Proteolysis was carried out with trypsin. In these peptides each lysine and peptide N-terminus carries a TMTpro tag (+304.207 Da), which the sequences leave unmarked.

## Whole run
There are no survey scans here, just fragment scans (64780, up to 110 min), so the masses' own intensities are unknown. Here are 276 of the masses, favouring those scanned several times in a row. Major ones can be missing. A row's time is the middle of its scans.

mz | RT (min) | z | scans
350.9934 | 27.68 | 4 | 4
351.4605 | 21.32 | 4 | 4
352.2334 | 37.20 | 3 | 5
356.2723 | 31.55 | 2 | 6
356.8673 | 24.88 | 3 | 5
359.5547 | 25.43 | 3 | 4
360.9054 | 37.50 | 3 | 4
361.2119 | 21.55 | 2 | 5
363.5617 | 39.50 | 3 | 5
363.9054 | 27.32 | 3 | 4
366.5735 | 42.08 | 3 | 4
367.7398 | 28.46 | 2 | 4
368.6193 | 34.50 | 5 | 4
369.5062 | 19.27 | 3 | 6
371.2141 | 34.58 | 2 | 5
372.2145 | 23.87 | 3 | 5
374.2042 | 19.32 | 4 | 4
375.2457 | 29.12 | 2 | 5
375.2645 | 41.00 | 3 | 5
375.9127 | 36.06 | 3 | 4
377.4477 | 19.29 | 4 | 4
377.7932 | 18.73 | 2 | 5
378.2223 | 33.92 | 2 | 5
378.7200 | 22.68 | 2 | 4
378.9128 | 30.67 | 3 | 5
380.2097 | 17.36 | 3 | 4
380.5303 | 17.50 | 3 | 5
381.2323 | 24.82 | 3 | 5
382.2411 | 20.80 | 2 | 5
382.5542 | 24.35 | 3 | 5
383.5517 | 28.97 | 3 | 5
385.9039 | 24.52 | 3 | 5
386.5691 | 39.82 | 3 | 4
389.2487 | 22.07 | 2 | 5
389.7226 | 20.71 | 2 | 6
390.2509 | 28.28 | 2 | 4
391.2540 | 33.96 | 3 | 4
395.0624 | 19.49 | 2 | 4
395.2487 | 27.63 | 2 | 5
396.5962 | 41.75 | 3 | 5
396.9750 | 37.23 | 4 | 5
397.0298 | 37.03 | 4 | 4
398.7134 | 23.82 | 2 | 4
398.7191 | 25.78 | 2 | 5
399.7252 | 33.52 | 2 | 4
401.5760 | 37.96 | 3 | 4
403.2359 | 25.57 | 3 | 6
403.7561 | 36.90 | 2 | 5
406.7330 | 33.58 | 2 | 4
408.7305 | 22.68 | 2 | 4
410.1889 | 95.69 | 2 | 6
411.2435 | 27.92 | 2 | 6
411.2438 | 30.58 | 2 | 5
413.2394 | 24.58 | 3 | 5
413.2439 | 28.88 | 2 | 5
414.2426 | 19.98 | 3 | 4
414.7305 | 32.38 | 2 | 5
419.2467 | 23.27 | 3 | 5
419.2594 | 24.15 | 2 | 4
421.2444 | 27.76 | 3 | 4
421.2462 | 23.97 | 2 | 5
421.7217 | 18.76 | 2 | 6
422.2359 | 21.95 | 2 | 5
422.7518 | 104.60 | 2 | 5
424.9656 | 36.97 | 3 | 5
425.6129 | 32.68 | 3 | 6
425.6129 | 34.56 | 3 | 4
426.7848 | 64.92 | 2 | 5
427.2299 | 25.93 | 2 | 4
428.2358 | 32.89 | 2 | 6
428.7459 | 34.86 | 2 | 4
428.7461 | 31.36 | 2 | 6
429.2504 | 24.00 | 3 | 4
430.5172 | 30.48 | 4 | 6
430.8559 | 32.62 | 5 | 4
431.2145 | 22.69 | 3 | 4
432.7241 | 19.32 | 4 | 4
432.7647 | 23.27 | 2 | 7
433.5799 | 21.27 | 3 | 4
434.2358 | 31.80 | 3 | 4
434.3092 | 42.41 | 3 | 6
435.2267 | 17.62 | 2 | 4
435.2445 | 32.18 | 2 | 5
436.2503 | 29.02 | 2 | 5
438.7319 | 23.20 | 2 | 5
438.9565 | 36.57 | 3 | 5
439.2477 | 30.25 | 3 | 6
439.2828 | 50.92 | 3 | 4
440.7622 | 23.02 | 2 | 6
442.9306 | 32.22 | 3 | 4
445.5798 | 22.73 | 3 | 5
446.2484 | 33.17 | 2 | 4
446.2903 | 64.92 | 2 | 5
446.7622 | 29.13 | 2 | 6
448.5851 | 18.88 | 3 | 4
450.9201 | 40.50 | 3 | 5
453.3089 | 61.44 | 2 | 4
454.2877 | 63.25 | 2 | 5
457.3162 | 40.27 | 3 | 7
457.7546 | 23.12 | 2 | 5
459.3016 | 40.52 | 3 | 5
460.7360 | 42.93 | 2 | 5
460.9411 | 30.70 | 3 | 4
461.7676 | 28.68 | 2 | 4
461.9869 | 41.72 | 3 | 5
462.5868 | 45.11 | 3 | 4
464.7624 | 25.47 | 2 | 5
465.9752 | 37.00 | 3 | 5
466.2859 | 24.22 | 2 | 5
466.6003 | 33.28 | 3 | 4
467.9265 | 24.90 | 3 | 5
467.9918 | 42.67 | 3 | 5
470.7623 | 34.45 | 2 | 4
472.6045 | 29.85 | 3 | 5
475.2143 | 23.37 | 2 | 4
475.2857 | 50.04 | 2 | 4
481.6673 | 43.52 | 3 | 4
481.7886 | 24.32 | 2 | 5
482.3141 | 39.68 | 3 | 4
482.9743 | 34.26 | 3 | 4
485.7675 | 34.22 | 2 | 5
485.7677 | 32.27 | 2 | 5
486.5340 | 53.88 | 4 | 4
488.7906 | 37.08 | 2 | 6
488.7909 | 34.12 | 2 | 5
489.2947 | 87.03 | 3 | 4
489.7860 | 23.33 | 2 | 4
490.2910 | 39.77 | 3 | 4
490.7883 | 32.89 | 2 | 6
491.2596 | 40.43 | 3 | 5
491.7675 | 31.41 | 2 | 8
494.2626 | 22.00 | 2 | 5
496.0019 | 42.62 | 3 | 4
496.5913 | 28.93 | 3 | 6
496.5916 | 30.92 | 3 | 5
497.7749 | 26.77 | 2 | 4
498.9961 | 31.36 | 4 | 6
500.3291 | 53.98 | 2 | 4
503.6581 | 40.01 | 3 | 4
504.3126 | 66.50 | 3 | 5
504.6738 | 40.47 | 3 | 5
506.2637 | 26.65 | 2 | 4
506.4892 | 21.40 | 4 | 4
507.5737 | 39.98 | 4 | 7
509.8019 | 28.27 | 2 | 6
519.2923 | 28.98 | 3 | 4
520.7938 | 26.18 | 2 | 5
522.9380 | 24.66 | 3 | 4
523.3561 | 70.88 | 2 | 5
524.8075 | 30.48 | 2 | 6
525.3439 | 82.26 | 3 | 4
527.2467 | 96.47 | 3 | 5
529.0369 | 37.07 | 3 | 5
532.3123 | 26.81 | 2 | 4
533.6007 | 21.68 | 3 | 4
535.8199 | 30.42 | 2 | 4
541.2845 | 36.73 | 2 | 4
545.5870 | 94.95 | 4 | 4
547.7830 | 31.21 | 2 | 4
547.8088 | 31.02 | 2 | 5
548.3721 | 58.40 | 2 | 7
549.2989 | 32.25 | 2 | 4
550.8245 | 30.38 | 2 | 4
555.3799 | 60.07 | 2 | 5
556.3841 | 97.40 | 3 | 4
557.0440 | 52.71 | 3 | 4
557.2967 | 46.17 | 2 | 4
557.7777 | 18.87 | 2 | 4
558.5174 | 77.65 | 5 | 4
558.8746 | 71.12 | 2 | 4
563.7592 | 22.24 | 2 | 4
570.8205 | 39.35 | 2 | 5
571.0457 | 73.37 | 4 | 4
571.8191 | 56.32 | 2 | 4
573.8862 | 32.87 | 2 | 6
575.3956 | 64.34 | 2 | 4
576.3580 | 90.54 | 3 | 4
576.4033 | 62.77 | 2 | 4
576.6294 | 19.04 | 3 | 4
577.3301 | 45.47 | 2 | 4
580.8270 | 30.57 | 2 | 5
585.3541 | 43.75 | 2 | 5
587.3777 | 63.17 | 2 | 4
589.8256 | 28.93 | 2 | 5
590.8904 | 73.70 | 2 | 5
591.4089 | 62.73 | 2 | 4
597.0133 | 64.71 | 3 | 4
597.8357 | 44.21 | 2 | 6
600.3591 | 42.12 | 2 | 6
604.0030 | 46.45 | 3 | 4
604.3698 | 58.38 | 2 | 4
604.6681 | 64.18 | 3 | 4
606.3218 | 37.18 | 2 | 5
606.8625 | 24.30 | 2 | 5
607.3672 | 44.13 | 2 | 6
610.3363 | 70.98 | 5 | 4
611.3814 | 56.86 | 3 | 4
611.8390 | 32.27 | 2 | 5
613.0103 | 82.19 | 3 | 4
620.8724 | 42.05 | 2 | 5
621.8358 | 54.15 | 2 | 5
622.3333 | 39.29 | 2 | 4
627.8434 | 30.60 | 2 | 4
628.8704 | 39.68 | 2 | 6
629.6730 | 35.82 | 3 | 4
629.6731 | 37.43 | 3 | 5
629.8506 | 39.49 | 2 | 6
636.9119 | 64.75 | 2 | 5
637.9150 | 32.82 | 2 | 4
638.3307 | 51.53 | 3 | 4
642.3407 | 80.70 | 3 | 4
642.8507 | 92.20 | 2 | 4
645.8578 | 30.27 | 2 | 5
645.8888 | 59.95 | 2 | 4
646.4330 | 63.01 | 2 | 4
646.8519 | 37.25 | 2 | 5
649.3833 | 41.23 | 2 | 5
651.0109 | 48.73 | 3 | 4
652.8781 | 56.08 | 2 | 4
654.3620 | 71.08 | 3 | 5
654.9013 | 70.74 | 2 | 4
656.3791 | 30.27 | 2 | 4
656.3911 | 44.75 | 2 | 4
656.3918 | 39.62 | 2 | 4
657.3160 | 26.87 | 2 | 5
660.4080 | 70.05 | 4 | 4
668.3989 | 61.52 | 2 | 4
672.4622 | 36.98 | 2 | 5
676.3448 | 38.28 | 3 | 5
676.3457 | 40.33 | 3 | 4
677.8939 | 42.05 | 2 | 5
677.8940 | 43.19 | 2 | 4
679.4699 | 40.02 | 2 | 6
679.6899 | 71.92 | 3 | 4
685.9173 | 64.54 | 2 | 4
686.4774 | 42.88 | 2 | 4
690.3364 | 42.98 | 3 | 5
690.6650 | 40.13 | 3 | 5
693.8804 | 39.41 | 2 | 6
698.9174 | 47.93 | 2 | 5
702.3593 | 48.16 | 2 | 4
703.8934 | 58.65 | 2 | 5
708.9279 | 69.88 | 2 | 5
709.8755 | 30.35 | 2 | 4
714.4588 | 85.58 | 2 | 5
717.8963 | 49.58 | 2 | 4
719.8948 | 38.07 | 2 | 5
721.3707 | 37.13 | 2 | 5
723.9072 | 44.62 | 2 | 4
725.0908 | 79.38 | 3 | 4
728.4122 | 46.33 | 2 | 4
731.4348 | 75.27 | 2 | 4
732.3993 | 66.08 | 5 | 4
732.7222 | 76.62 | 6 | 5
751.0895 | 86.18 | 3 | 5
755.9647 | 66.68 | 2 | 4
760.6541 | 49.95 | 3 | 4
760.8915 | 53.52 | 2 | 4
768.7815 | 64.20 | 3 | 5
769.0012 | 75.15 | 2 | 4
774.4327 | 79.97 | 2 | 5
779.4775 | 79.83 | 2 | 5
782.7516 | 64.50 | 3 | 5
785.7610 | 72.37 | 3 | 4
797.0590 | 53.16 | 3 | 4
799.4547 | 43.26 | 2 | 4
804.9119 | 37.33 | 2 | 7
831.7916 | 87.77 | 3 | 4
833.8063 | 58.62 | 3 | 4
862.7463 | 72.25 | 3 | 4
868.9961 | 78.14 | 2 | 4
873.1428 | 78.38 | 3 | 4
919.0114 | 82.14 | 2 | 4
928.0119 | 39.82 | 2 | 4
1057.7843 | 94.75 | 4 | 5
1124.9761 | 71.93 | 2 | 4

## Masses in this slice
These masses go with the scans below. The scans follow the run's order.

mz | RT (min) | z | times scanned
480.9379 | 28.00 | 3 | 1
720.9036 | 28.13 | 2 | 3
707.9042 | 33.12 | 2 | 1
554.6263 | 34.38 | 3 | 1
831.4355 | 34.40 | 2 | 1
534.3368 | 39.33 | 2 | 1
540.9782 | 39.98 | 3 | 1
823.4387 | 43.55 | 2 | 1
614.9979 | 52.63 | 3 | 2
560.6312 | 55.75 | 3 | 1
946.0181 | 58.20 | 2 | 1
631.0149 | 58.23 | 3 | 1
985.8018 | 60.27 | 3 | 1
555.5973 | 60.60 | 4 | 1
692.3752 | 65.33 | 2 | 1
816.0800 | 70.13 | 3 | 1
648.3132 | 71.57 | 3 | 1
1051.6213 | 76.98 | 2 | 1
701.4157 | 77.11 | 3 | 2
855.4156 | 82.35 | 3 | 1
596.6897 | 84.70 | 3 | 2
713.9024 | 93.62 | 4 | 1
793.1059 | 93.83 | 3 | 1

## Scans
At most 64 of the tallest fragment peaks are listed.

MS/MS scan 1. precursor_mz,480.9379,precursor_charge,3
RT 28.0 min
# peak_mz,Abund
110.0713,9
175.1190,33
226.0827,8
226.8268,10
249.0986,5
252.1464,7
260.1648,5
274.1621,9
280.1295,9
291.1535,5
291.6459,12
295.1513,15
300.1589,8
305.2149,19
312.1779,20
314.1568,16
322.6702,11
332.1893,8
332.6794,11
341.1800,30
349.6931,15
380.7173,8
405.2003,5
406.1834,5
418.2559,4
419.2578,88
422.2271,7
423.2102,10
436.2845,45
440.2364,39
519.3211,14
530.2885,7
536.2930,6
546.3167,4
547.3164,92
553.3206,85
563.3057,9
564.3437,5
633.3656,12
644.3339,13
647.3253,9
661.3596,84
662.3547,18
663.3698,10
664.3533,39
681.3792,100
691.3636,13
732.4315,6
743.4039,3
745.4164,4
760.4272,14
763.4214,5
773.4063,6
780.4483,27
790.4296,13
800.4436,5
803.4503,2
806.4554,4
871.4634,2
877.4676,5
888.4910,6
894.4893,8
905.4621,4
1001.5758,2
Matched peaks: 175.1190 is y1, 312.1779 is y2, 440.2364 is y3, 553.3206 is y4, 681.3792 is y5, 780.4483 is y6, 894.4893 is y7, 419.2578 is b1, 547.3164 is b2, 661.3596 is b3, 760.4272 is b4, 888.4910 is b5, 1001.5758 is b6, 295.1513 is y2-NH3, 422.2271 is y3-H2O, 423.2102 is y3-NH3, 536.2930 is y4-NH3, 664.3533 is y5-NH3, 332.6794 is y5-NH3++, 763.4214 is y6-NH3, 877.4676 is y7-NH3, 530.2885 is b2-NH3, 644.3339 is b3-NH3, 743.4039 is b4-NH3, 871.4634 is b5-NH3, 519.3211 is a2, 633.3656 is a3, 732.4315 is a4, 110.0713 is imm H, 305.2149 is tag ion
Sequence: NQNVQLQHR
ID confidence: 0.99
Alternatives: none

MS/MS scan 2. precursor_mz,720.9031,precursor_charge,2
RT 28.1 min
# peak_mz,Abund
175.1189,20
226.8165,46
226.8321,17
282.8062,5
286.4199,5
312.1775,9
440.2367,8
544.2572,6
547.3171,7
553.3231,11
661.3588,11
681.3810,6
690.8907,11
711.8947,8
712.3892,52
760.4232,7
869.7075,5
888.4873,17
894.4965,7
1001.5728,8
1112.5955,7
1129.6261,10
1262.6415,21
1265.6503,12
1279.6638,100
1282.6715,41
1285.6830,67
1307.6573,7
Same neutral mass as scan 1, at another charge and at about the same time. Recurring here: that scan's b5, b6, y1, y2, y3, y4, y5 and y7.
Matched peaks: 175.1189 is y1, 312.1775 is y2, 440.2367 is y3, 553.3231 is y4, 681.3810 is y5, 894.4965 is y7, 547.3171 is b2, 661.3588 is b3, 760.4232 is b4, 888.4873 is b5, 1001.5728 is b6, 1129.6261 is b7, 1112.5955 is b7-NH3, 711.8947 is prec-H2O++, 712.3892 is prec-NH3++
Sequence: NQNVQLQHR
ID confidence: 0.99
Alternatives: none

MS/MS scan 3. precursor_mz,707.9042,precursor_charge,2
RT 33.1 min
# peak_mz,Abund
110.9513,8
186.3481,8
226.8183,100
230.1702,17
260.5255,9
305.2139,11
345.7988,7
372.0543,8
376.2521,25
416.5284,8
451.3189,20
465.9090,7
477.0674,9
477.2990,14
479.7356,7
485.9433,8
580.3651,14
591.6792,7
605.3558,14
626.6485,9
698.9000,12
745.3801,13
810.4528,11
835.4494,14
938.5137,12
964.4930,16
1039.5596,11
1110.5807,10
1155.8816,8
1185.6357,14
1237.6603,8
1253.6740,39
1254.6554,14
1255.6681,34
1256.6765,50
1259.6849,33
Matched peaks: 451.3189 is y1, 580.3651 is y2, 810.4528 is y4, 938.5137 is y5, 1039.5596 is y6, 376.2521 is b1, 477.2990 is b2, 605.3558 is b3, 835.4494 is b5, 964.4930 is b6, 698.9000 is prec-H2O++, 305.2139 is tag ion
Sequence: ATQTEEK
ID confidence: 0.99
Alternatives: none

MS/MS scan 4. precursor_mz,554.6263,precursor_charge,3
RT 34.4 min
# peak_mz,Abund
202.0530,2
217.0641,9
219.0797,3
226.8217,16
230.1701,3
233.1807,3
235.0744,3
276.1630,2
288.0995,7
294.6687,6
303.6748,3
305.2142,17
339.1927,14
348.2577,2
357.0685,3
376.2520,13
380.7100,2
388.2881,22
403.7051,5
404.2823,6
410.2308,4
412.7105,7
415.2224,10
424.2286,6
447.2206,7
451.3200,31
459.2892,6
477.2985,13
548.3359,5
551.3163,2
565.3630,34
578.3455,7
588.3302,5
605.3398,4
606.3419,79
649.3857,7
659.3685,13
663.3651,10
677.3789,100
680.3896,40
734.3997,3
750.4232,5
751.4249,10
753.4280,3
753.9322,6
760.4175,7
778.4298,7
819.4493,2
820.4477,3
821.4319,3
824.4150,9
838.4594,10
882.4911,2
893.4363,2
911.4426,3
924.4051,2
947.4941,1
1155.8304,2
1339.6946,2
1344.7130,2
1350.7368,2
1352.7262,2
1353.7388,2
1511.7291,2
Matched peaks: 451.3200 is y1, 565.3630 is y2, 680.3896 is y3, 751.4249 is y4, 838.4594 is y5, 376.2520 is b1, 477.2985 is b2, 606.3419 is b3, 677.3789 is b4, 824.4150 is b5, 911.4426 is b6, 548.3359 is y2-NH3, 663.3651 is y3-NH3, 734.3997 is y4-NH3, 820.4477 is y5-H2O, 821.4319 is y5-NH3, 459.2892 is b2-H2O, 588.3302 is b3-H2O, 659.3685 is b4-H2O, 760.4175 is b5-CH4SO, 893.4363 is b6-H2O, 348.2577 is a1, 578.3455 is a3, 649.3857 is a4, 217.0641 is int. M(ox)S-H2O, 219.0797 is int. AM(ox), 235.0744 is int. M(ox)S, 305.2142 is tag ion
Sequence: ATEAM(ox)SADNK
ID confidence: 0.99
Alternatives: none

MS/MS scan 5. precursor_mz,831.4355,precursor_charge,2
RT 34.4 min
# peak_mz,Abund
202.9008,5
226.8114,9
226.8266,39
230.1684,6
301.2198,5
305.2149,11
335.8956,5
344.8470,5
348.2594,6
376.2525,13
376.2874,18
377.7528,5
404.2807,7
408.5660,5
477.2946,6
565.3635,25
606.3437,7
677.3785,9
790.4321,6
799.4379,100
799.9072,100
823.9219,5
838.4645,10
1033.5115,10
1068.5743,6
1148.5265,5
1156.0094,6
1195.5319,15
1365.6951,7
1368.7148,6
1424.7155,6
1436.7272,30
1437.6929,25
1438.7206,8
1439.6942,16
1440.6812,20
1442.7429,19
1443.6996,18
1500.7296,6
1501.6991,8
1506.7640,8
Same neutral mass as scan 4, at another charge and at about the same time. Shared peaks include that scan's b1, b2, b3, b4, y2 and y5.
Matched peaks: 565.3635 is y2, 838.4645 is y5, 376.2525 is b1, 477.2946 is b2, 606.3437 is b3, 677.3785 is b4, 1033.5115 is b8-CH4SO, 348.2594 is a1, 799.4379 is prec-CH4SO++, 305.2149 is tag ion
Sequence: ATEAM(ox)SADNK
ID confidence: 0.90
Alternatives: none

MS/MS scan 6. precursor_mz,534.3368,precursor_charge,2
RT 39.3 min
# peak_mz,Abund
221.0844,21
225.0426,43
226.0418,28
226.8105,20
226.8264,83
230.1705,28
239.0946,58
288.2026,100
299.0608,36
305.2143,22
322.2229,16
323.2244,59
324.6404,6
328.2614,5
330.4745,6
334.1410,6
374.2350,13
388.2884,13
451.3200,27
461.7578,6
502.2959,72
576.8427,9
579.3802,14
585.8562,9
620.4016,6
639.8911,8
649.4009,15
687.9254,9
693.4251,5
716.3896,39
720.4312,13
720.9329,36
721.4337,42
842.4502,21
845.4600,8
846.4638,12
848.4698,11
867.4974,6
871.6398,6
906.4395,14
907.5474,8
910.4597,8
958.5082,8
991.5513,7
Matched peaks: no ion series assigned
Sequence: no confident match

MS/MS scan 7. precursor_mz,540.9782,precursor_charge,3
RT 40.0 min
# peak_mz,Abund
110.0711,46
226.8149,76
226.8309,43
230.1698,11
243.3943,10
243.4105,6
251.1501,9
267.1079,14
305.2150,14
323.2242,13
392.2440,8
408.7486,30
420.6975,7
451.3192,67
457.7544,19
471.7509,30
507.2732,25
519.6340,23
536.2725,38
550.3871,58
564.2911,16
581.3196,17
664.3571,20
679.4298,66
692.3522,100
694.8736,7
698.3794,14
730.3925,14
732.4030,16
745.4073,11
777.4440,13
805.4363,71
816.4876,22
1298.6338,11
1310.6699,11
Matched peaks: 451.3192 is y1, 550.3871 is y2, 679.4298 is y3, 816.4876 is y4, 408.7486 is y4++, 392.2440 is b1, 507.2732 is b2, 564.2911 is b3, 692.3522 is b4, 805.4363 is b5, 471.7509 is b6++, 536.2725 is b7++, 664.3571 is a4, 777.4440 is a5, 251.1501 is int. LH, 267.1079 is int. HE, 110.0711 is imm H, 305.2150 is tag ion
Sequence: SDGQLHEVK
ID confidence: 0.99
Alternatives: none

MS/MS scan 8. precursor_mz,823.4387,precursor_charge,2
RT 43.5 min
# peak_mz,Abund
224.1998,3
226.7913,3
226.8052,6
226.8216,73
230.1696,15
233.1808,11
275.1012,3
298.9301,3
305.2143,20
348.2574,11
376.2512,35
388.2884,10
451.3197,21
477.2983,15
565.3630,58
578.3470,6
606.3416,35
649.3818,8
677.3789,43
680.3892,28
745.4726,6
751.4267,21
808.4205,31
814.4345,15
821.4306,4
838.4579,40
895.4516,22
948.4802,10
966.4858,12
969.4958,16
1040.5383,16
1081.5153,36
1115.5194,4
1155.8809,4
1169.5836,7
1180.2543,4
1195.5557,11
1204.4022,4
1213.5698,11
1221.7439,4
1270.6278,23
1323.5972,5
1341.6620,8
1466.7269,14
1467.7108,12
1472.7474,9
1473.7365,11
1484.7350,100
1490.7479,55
Against scan 5, this peptide measures about 15.99 Da lighter. Recurring here: scan 5's b1, b2, b3, b4, y2 and y5.
Matched peaks: 451.3197 is y1, 565.3630 is y2, 680.3892 is y3, 751.4267 is y4, 838.4579 is y5, 969.4958 is y6, 1040.5383 is y7, 1169.5836 is y8, 1270.6278 is y9, 376.2512 is b1, 477.2983 is b2, 606.3416 is b3, 677.3789 is b4, 808.4205 is b5, 895.4516 is b6, 966.4858 is b7, 1081.5153 is b8, 1195.5557 is b9, 821.4306 is y5-NH3, 948.4802 is b7-H2O, 348.2574 is a1, 578.3470 is a3, 649.3818 is a4, 814.4345 is prec-H2O++, 305.2143 is tag ion
Sequence: ATEAMSADNK
ID confidence: 0.99
Alternatives: none

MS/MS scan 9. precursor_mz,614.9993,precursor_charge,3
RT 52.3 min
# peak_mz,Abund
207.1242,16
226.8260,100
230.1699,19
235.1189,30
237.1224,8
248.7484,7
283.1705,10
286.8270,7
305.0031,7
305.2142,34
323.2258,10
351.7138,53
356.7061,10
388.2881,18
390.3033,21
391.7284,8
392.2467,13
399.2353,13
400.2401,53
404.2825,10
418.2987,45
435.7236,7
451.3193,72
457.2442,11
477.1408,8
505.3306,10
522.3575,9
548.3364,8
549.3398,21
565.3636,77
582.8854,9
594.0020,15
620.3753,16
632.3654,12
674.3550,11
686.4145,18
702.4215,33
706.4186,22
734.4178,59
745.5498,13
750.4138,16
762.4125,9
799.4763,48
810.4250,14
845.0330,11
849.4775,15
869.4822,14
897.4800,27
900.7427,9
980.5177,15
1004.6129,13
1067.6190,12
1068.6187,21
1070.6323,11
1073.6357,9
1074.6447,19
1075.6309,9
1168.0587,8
Matched peaks: 451.3193 is y1, 565.3636 is y2, 702.4215 is y3, 351.7138 is y3++, 799.4763 is y4, 400.2401 is y4++, 418.2987 is b1, 549.3398 is b2, 620.3753 is b3, 734.4178 is b4, 897.4800 is b5, 548.3364 is y2-NH3, 391.7284 is y4-NH3++, 980.5177 is b6-CH4SO, 390.3033 is a1, 706.4186 is a4, 869.4822 is a5, 207.1242 is int. PH-CO, 235.1189 is int. PH, 305.2142 is tag ion
Sequence: IMANYM(ox)PHNK
ID confidence: 0.99
Alternatives: none

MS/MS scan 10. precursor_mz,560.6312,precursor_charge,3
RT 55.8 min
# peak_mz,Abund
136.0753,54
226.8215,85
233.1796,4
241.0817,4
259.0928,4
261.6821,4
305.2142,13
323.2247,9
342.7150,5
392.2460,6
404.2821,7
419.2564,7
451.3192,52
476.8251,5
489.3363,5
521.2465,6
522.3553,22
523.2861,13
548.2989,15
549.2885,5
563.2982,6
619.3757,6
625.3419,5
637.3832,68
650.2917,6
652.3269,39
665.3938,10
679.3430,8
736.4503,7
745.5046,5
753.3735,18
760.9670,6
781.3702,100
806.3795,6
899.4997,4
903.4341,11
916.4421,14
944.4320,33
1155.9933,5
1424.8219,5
Matched peaks: 451.3192 is y1, 522.3553 is y2, 261.6821 is y2++, 637.3832 is y3, 736.4503 is y4, 392.2460 is b1, 523.2861 is b2, 652.3269 is b3, 781.3702 is b4, 944.4320 is b5, 619.3757 is y3-H2O, 753.3735 is a4, 916.4421 is a5, 241.0817 is int. EE-H2O, 259.0928 is int. EE, 136.0753 is imm Y, 305.2142 is tag ion
Sequence: SMEEYVN(deam)AK
ID confidence: 0.99
Alternatives: none

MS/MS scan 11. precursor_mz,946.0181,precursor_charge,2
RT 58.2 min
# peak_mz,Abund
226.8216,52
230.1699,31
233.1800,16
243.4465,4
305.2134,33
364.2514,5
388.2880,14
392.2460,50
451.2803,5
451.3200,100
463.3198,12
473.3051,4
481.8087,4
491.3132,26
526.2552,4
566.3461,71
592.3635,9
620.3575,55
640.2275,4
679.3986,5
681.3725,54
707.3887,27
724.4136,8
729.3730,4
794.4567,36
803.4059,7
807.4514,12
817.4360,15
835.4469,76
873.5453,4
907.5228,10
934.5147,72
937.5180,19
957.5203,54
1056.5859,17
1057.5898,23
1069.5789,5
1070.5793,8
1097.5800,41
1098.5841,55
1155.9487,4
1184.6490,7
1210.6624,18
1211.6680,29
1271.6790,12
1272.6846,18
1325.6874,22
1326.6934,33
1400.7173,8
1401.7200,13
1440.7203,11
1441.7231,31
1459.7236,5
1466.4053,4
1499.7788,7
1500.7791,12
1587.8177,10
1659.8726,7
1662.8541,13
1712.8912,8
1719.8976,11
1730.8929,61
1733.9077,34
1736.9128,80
Matched peaks: 451.3200 is y1, 566.3461 is y2, 681.3725 is y3, 794.4567 is y4, 957.5203 is y5, 1056.5859 is y6, 1184.6490 is y7, 1271.6790 is y8, 1400.7173 is y9, 1499.7788 is y10, 392.2460 is b1, 491.3132 is b2, 620.3575 is b3, 707.3887 is b4, 835.4469 is b5, 934.5147 is b6, 1097.5800 is b7, 1210.6624 is b8, 1325.6874 is b9, 1440.7203 is b10, 473.3051 is b2-H2O, 817.4360 is b5-H2O, 364.2514 is a1, 463.3198 is a2, 592.3635 is a3, 679.3986 is a4, 807.4514 is a5, 1069.5789 is a7, 305.2134 is tag ion, 1098.5841 is b7 isotope, 1272.6846 is y8 isotope, 1326.6934 is b9 isotope, 1401.7200 is y9 isotope, 1500.7791 is y10 isotope
Sequence: SVESQVYIDDK
ID confidence: 0.99
Alternatives: none

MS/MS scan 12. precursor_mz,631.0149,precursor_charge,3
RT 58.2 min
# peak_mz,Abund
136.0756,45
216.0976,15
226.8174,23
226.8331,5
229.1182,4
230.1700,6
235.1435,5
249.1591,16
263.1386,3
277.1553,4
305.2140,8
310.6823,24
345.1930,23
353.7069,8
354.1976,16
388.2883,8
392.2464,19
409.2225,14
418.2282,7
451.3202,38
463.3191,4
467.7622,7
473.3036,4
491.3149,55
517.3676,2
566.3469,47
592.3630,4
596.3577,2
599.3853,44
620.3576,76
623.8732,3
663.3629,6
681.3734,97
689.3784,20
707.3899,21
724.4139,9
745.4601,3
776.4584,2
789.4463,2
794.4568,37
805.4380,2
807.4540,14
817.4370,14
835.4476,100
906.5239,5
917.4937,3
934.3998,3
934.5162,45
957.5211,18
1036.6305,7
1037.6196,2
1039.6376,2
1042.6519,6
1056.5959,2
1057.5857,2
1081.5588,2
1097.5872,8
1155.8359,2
The same neutral mass as scan 11, in a different charge state and at about the same time. Recurring here: that scan's b6, b7, y1, y2, y3, y4, y5 and y6.
Matched peaks: 451.3202 is y1, 566.3469 is y2, 681.3734 is y3, 794.4568 is y4, 957.5211 is y5, 1056.5959 is y6, 392.2464 is b1, 491.3149 is b2, 620.3576 is b3, 707.3899 is b4, 835.4476 is b5, 934.5162 is b6, 1097.5872 is b7, 663.3629 is y3-H2O, 473.3036 is b2-H2O, 689.3784 is b4-H2O, 817.4370 is b5-H2O, 917.4937 is b6-NH3, 463.3191 is a2, 592.3630 is a3, 807.4540 is a5, 906.5239 is a6, 216.0976 is int. SQ, 229.1182 is int. VE, 235.1435 is int. VY-CO, 249.1591 is int. YI-CO, 263.1386 is int. VY, 277.1553 is int. YI, 136.0756 is imm Y, 305.2140 is tag ion
Sequence: SVESQVYIDDK
ID confidence: 0.99
Alternatives: none

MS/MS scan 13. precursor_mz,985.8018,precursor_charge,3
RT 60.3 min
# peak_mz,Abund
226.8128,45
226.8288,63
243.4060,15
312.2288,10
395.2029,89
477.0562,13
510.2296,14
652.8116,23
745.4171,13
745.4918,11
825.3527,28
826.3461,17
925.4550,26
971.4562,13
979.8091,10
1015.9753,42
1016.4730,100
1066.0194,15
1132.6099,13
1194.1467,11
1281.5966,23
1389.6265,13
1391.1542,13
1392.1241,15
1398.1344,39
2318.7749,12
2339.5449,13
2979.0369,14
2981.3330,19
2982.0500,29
Matched peaks: 395.2029 is y3, 510.2296 is y4, 825.3527 is y6, 1015.9753 is y17++, 925.4550 is b6, 652.8116 is b10++, 1066.0194 is b17++, 1391.1542 is b22++, 979.8091 is prec-H2O+++, 1016.4730 is y17++ isotope
Sequence: GETFADGHGQLLNTNRDWEDGYR
ID confidence: 0.90
Alternatives: none

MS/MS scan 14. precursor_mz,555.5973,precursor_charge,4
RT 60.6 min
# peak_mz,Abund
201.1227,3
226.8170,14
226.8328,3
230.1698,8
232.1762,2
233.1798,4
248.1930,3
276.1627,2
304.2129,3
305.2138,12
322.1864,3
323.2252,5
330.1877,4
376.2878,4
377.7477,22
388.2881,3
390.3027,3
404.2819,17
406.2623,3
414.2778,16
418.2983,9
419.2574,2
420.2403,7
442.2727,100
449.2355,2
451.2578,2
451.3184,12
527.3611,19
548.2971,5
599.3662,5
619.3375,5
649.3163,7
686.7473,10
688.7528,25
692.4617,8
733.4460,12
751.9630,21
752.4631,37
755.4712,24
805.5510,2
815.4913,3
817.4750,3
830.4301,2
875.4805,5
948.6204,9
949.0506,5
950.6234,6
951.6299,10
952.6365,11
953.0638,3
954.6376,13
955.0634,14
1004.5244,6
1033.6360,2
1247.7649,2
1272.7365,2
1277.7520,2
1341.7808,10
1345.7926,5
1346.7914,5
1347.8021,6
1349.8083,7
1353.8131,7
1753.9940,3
Matched peaks: 451.3184 is y1, 304.2129 is y2++, 377.7477 is y3++, 815.4913 is y9++, 406.2623 is b1, 733.4460 is b9++, 305.2138 is tag ion
Sequence: TLAASGIKDFRK
ID confidence: 0.90
Alternatives: none

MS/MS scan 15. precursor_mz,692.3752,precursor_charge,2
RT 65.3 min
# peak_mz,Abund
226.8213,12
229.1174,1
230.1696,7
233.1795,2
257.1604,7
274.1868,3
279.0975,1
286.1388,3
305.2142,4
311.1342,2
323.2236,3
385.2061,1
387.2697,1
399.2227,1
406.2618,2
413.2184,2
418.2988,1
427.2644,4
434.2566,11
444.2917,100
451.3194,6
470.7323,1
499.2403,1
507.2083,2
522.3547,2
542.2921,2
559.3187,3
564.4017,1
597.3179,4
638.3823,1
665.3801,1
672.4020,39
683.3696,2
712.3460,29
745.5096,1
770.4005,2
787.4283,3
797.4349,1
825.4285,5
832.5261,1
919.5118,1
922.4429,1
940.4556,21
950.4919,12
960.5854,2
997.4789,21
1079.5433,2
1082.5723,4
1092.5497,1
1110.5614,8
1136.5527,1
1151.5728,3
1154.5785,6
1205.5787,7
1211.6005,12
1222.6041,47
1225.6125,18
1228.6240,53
Matched peaks: 274.1868 is y2, 387.2697 is y3, 444.2917 is y4, 559.3187 is y5, 672.4020 is y6, 787.4283 is y7, 950.4919 is y8, 434.2566 is b1, 597.3179 is b2, 712.3460 is b3, 825.4285 is b4, 940.4556 is b5, 997.4789 is b6, 1110.5614 is b7, 257.1604 is y2-NH3, 427.2644 is y4-NH3, 542.2921 is y5-NH3, 770.4005 is y7-NH3, 922.4429 is b5-H2O, 1092.5497 is b7-H2O, 406.2618 is a1, 797.4349 is a4, 1082.5723 is a7, 683.3696 is prec-H2O++, 229.1174 is int. DI, 279.0975 is int. YD, 286.1388 is int. IDG, 385.2061 is int. DGLV, 399.2227 is int. IDGL, 507.2083 is int. YDID, 305.2142 is tag ion
Sequence: EYDIDGLVR
ID confidence: 0.99
Alternatives: none

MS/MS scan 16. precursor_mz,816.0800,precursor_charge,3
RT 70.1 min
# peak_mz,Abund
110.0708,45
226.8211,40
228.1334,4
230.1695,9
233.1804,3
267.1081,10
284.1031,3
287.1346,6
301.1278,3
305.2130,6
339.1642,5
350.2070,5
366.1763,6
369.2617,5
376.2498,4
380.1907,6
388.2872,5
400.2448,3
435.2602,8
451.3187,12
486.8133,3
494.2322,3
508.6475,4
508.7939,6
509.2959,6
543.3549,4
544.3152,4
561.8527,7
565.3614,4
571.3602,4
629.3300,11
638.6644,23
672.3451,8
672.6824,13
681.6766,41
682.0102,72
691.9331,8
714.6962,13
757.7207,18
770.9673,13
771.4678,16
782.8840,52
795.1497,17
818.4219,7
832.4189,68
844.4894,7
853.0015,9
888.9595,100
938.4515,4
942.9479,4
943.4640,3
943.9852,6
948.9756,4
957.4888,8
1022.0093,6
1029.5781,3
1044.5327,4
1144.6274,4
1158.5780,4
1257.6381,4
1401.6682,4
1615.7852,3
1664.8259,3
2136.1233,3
Matched peaks: 376.2498 is b1, 938.4515 is b6, 782.8840 is b11++, 832.4189 is b12++, 888.9595 is b13++, 957.4888 is b14++, 1022.0093 is b15++, 287.1346 is y3-H2O, 948.9756 is b14-NH3++, 366.1763 is int. HEV, 380.1907 is int. LHE, 494.2322 is int. HEVQ, 110.0708 is imm H, 305.2130 is tag ion
Sequence: ANGEFDRLNNEVLHEVQAS
ID confidence: 0.60
Alternatives: something else [0.40]

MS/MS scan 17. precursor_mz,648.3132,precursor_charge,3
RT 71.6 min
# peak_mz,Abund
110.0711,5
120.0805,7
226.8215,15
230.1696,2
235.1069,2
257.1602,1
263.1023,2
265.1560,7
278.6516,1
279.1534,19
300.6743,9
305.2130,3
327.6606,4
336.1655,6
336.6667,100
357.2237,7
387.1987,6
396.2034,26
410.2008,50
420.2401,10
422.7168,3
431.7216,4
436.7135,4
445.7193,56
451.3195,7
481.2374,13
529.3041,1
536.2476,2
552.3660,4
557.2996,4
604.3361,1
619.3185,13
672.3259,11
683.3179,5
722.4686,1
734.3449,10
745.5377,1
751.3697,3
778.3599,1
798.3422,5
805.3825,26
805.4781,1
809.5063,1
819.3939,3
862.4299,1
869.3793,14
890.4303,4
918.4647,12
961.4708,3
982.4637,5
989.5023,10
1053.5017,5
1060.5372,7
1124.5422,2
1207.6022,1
Matched peaks: 536.2476 is y4, 683.3179 is y5, 798.3422 is y6, 869.3793 is y7, 982.4637 is y8, 1053.5017 is y9, 1124.5422 is y10, 420.2401 is b1, 557.2996 is b2, 279.1534 is b2++, 672.3259 is b3, 336.6667 is b3++, 819.3939 is b4, 410.2008 is b4++, 890.4303 is b5, 445.7193 is b5++, 961.4708 is b6, 481.2374 is b6++, 257.1602 is y2-NH3, 357.2237 is y3-CH4SO, 619.3185 is y5-CH4SO, 734.3449 is y6-CH4SO, 805.3825 is y7-CH4SO, 918.4647 is y8-CH4SO, 989.5023 is y9-CH4SO, 1060.5372 is y10-CH4SO, 1207.6022 is y11-CH4SO, 327.6606 is b3-H2O++, 436.7135 is b5-H2O++, 529.3041 is a2, 235.1069 is int. DF-CO, 263.1023 is int. DF, 110.0711 is imm H, 120.0805 is imm F, 305.2130 is tag ion
Sequence: DHDFAAIADFDM(ox)VR
ID confidence: 0.99
Alternatives: none
Probably mixed in: QNGM(ox)FSFSGLTK/3 at m/z 647.68, with 451.3195 is y1, 552.3660 is y2, 604.3361 is b3, 722.4686 is y4, 751.3697 is b4, 809.5063 is y5

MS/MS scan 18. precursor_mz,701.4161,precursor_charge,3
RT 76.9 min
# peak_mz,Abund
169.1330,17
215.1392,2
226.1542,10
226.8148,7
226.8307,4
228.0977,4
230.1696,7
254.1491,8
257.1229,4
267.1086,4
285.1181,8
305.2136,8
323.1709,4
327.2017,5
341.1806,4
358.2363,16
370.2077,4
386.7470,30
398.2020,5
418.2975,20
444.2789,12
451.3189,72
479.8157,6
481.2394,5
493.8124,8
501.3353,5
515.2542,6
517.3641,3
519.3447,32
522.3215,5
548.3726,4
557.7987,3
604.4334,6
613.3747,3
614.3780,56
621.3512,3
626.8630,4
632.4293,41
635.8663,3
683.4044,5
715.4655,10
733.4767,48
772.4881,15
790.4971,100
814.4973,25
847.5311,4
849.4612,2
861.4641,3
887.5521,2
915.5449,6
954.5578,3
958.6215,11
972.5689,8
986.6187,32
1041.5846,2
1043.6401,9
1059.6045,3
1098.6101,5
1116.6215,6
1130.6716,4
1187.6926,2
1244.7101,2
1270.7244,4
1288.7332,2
Matched peaks: 451.3189 is y1, 614.3780 is y2, 814.4973 is y4, 915.5449 is y5, 972.5689 is y6, 1059.6045 is y7, 1116.6215 is y8, 418.2975 is b1, 519.3447 is b2, 632.4293 is b3, 733.4767 is b4, 790.4971 is b5, 887.5521 is b6, 986.6187 is b7, 1043.6401 is b8, 1130.6716 is b9, 1187.6926 is b10, 1288.7332 is b11, 683.4044 is y3-H2O, 954.5578 is y6-H2O, 1041.5846 is y7-H2O, 1098.6101 is y8-H2O, 501.3353 is b2-H2O, 715.4655 is b4-H2O, 772.4881 is b5-H2O, 1270.7244 is b11-H2O, 604.4334 is a3, 958.6215 is a7, 215.1392 is int. TI, 254.1491 is int. GPV, 341.1806 is int. PVGS, 398.2020 is int. PVGSG, 305.2136 is tag ion
Sequence: LTITGPVGSGTLSYK
ID confidence: 0.99
Alternatives: none

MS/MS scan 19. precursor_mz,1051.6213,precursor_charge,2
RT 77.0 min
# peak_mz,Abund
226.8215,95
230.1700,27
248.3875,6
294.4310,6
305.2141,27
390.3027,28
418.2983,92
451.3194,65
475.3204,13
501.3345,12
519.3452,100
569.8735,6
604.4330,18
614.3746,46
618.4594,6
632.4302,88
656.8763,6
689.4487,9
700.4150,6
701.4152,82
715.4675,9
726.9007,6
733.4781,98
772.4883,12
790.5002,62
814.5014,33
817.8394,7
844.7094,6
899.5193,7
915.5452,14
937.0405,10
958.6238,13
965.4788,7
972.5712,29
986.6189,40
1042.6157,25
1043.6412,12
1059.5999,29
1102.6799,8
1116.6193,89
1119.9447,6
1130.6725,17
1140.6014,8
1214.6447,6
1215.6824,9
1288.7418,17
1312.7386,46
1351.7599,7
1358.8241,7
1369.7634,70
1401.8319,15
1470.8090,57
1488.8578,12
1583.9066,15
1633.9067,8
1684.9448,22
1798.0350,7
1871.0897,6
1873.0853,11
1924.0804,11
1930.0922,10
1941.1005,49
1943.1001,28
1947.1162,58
Same neutral mass as scan 18, in a different charge state and at about the same time. Recurring here: that scan's b9, b11, y1, y4, y5, y6, y7 and y8.
Matched peaks: 451.3194 is y1, 701.4152 is y3, 814.5014 is y4, 915.5452 is y5, 972.5712 is y6, 1059.5999 is y7, 1116.6193 is y8, 1215.6824 is y9, 1312.7386 is y10, 656.8763 is y10++, 1369.7634 is y11, 1470.8090 is y12, 1583.9066 is y13, 1684.9448 is y14, 418.2983 is b1, 519.3452 is b2, 632.4302 is b3, 733.4781 is b4, 790.5002 is b5, 986.6189 is b7, 1043.6412 is b8, 1130.6725 is b9, 1288.7418 is b11, 1401.8319 is b12, 1488.8578 is b13, 1351.7599 is y11-H2O, 726.9007 is y12-H2O++, 501.3345 is b2-H2O, 715.4675 is b4-H2O, 772.4883 is b5-H2O, 1633.9067 is b14-H2O, 390.3027 is a1, 604.4330 is a3, 958.6238 is a7, 1102.6799 is a9, 1042.6157 is prec-H2O++, 305.2141 is tag ion
Sequence: LTITGPVGSGTLSYK
ID confidence: 0.99
Alternatives: none

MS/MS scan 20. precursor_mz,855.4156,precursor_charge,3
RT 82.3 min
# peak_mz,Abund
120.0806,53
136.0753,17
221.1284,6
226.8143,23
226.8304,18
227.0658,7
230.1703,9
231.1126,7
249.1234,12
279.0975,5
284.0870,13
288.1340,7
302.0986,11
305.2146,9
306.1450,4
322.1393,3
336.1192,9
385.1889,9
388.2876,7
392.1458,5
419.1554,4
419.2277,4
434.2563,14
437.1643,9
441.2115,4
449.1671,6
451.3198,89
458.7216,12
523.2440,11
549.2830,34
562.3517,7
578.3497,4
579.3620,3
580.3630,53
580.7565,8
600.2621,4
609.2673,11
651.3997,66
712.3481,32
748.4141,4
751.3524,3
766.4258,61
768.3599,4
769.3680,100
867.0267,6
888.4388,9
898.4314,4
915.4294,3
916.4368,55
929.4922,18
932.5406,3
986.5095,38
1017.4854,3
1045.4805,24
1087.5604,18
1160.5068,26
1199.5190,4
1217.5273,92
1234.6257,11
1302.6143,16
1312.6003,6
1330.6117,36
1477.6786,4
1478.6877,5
Matched peaks: 451.3198 is y1, 580.3630 is y2, 651.3997 is y3, 766.4258 is y4, 929.4922 is y5, 986.5095 is y6, 1087.5604 is y7, 1234.6257 is y8, 898.4314 is y13++, 434.2563 is b1, 549.2830 is b2, 712.3481 is b3, 769.3680 is b4, 916.4368 is b5, 1045.4805 is b6, 1160.5068 is b7, 1217.5273 is b8, 1330.6117 is b9, 1477.6786 is b10, 562.3517 is y2-H2O, 748.4141 is y4-H2O, 751.3524 is b4-H2O, 1199.5190 is b8-H2O, 1312.6003 is b9-H2O, 888.4388 is a5, 1017.4854 is a6, 1302.6143 is a9, 221.1284 is int. FT-CO, 231.1126 is int. FT-H2O, 249.1234 is int. FT, 279.0975 is int. DY, 284.0870 is int. EDG-H2O, 288.1340 is int. FTG-H2O, 302.0986 is int. EDG, 306.1450 is int. FTG, 322.1393 is int. TGY, 336.1192 is int. DYG, 392.1458 is int. FED, 419.2277 is int. GLFT, 437.1643 is int. TGYD, 449.1671 is int. GFED, 120.0806 is imm F, 136.0753 is imm Y, 305.2146 is tag ion, 1478.6877 is b10 isotope
Sequence: EDYGFEDGLFTGYDAEK
ID confidence: 0.99
Alternatives: none

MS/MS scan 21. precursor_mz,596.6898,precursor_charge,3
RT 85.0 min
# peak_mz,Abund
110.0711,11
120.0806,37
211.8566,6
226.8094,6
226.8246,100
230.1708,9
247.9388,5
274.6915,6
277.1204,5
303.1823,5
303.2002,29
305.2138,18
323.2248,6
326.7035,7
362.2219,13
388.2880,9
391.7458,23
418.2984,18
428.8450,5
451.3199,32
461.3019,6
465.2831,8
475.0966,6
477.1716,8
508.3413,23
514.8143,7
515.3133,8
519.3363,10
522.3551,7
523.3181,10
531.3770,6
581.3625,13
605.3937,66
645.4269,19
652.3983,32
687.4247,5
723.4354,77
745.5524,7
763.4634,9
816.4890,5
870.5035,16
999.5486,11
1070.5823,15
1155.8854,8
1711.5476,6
Matched peaks: 451.3199 is y1, 508.3413 is y2, 605.3937 is y3, 303.2002 is y3++, 418.2984 is b1, 581.3625 is b2, 652.3983 is b3, 723.4354 is b4, 870.5035 is b5, 999.5486 is b6, 1070.5823 is b7, 277.1204 is int. FE, 120.0806 is imm F, 305.2138 is tag ion
Sequence: LYAAFEALPGK
ID confidence: 0.99
Alternatives: none

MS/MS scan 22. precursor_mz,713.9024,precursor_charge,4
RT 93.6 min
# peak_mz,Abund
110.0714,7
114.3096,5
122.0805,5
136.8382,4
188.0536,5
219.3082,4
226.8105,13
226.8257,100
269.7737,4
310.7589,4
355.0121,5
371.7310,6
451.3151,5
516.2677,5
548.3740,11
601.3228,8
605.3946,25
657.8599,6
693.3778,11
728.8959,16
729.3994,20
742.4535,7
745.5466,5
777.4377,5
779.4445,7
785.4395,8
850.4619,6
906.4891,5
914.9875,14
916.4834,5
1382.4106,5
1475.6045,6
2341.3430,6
Matched peaks: 451.3151 is y1, 548.3740 is y2, 605.3946 is y3, 742.4535 is y4, 371.7310 is y4++, 779.4445 is b4, 516.2677 is b6++, 601.3228 is b8++, 657.8599 is b9++, 693.3778 is b10++, 728.8959 is b11++, 785.4395 is b12++, 110.0714 is imm H, 729.3994 is b11++ isotope
Sequence: FQQAHN(deam)GILAAIEEVIAHGPK
ID confidence: 0.98
Alternatives: none

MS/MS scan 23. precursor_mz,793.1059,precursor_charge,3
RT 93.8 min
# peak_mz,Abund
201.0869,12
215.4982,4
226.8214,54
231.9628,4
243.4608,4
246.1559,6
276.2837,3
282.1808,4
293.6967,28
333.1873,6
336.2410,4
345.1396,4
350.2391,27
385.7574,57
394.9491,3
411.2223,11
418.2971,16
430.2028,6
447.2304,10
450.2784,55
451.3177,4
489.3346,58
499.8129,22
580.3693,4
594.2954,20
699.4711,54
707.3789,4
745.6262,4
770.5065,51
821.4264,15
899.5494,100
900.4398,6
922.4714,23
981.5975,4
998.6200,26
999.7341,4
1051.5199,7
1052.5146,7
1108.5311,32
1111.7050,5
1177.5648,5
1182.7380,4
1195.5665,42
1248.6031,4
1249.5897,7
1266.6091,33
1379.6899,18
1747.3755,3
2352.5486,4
Matched peaks: 246.1559 is y2, 333.1873 is y3, 447.2304 is y4, 594.2954 is y5, 707.3789 is y6, 821.4264 is y7, 922.4714 is y8, 1051.5199 is y9, 1108.5311 is y10, 1195.5665 is y11, 1266.6091 is y12, 1379.6899 is y13, 418.2971 is b1, 489.3346 is b2, 699.4711 is b4, 770.5065 is b5, 899.5494 is b6, 998.6200 is b7, 1111.7050 is b8, 1182.7380 is b9, 430.2028 is y4-NH3, 1177.5648 is y11-H2O, 1248.6031 is y12-H2O, 201.0869 is int. AE, 282.1808 is int. APL, 345.1396 is int. ETN, 411.2223 is int. PLAE, 1052.5146 is y9 isotope
Sequence: LAPLAEVLASGETNLFNSAR
ID confidence: 0.99
Alternatives: none

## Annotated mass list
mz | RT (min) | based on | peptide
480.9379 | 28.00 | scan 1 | NQNVQLQHR
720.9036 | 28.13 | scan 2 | NQNVQLQHR
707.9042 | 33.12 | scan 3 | ATQTEEK
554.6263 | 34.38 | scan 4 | ATEAM(ox)SADNK
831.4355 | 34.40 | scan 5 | ATEAM(ox)SADNK
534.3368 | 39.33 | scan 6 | unknown
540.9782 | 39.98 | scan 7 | SDGQLHEVK
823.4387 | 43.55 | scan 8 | ATEAMSADNK
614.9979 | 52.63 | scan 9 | IMANYM(ox)PHNK
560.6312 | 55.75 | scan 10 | SMEEYVN(deam)AK
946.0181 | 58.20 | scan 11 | SVESQVYIDDK
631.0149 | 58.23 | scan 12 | SVESQVYIDDK
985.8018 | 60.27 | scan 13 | GETFADGHGQLLNTNRDWEDGYR
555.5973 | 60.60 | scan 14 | TLAASGIKDFRK
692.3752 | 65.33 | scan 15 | EYDIDGLVR
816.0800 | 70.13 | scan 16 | ANGEFDRLNNEVLHEVQAS (uncertain)
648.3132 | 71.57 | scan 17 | DHDFAAIADFDM(ox)VR
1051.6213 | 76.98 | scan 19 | LTITGPVGSGTLSYK
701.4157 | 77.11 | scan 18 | LTITGPVGSGTLSYK
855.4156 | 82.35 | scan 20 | EDYGFEDGLFTGYDAEK
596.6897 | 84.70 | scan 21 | LYAAFEALPGK
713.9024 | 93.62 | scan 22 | FQQAHN(deam)GILAAIEEVIAHGPK
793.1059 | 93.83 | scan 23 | LAPLAEVLASGETNLFNSAR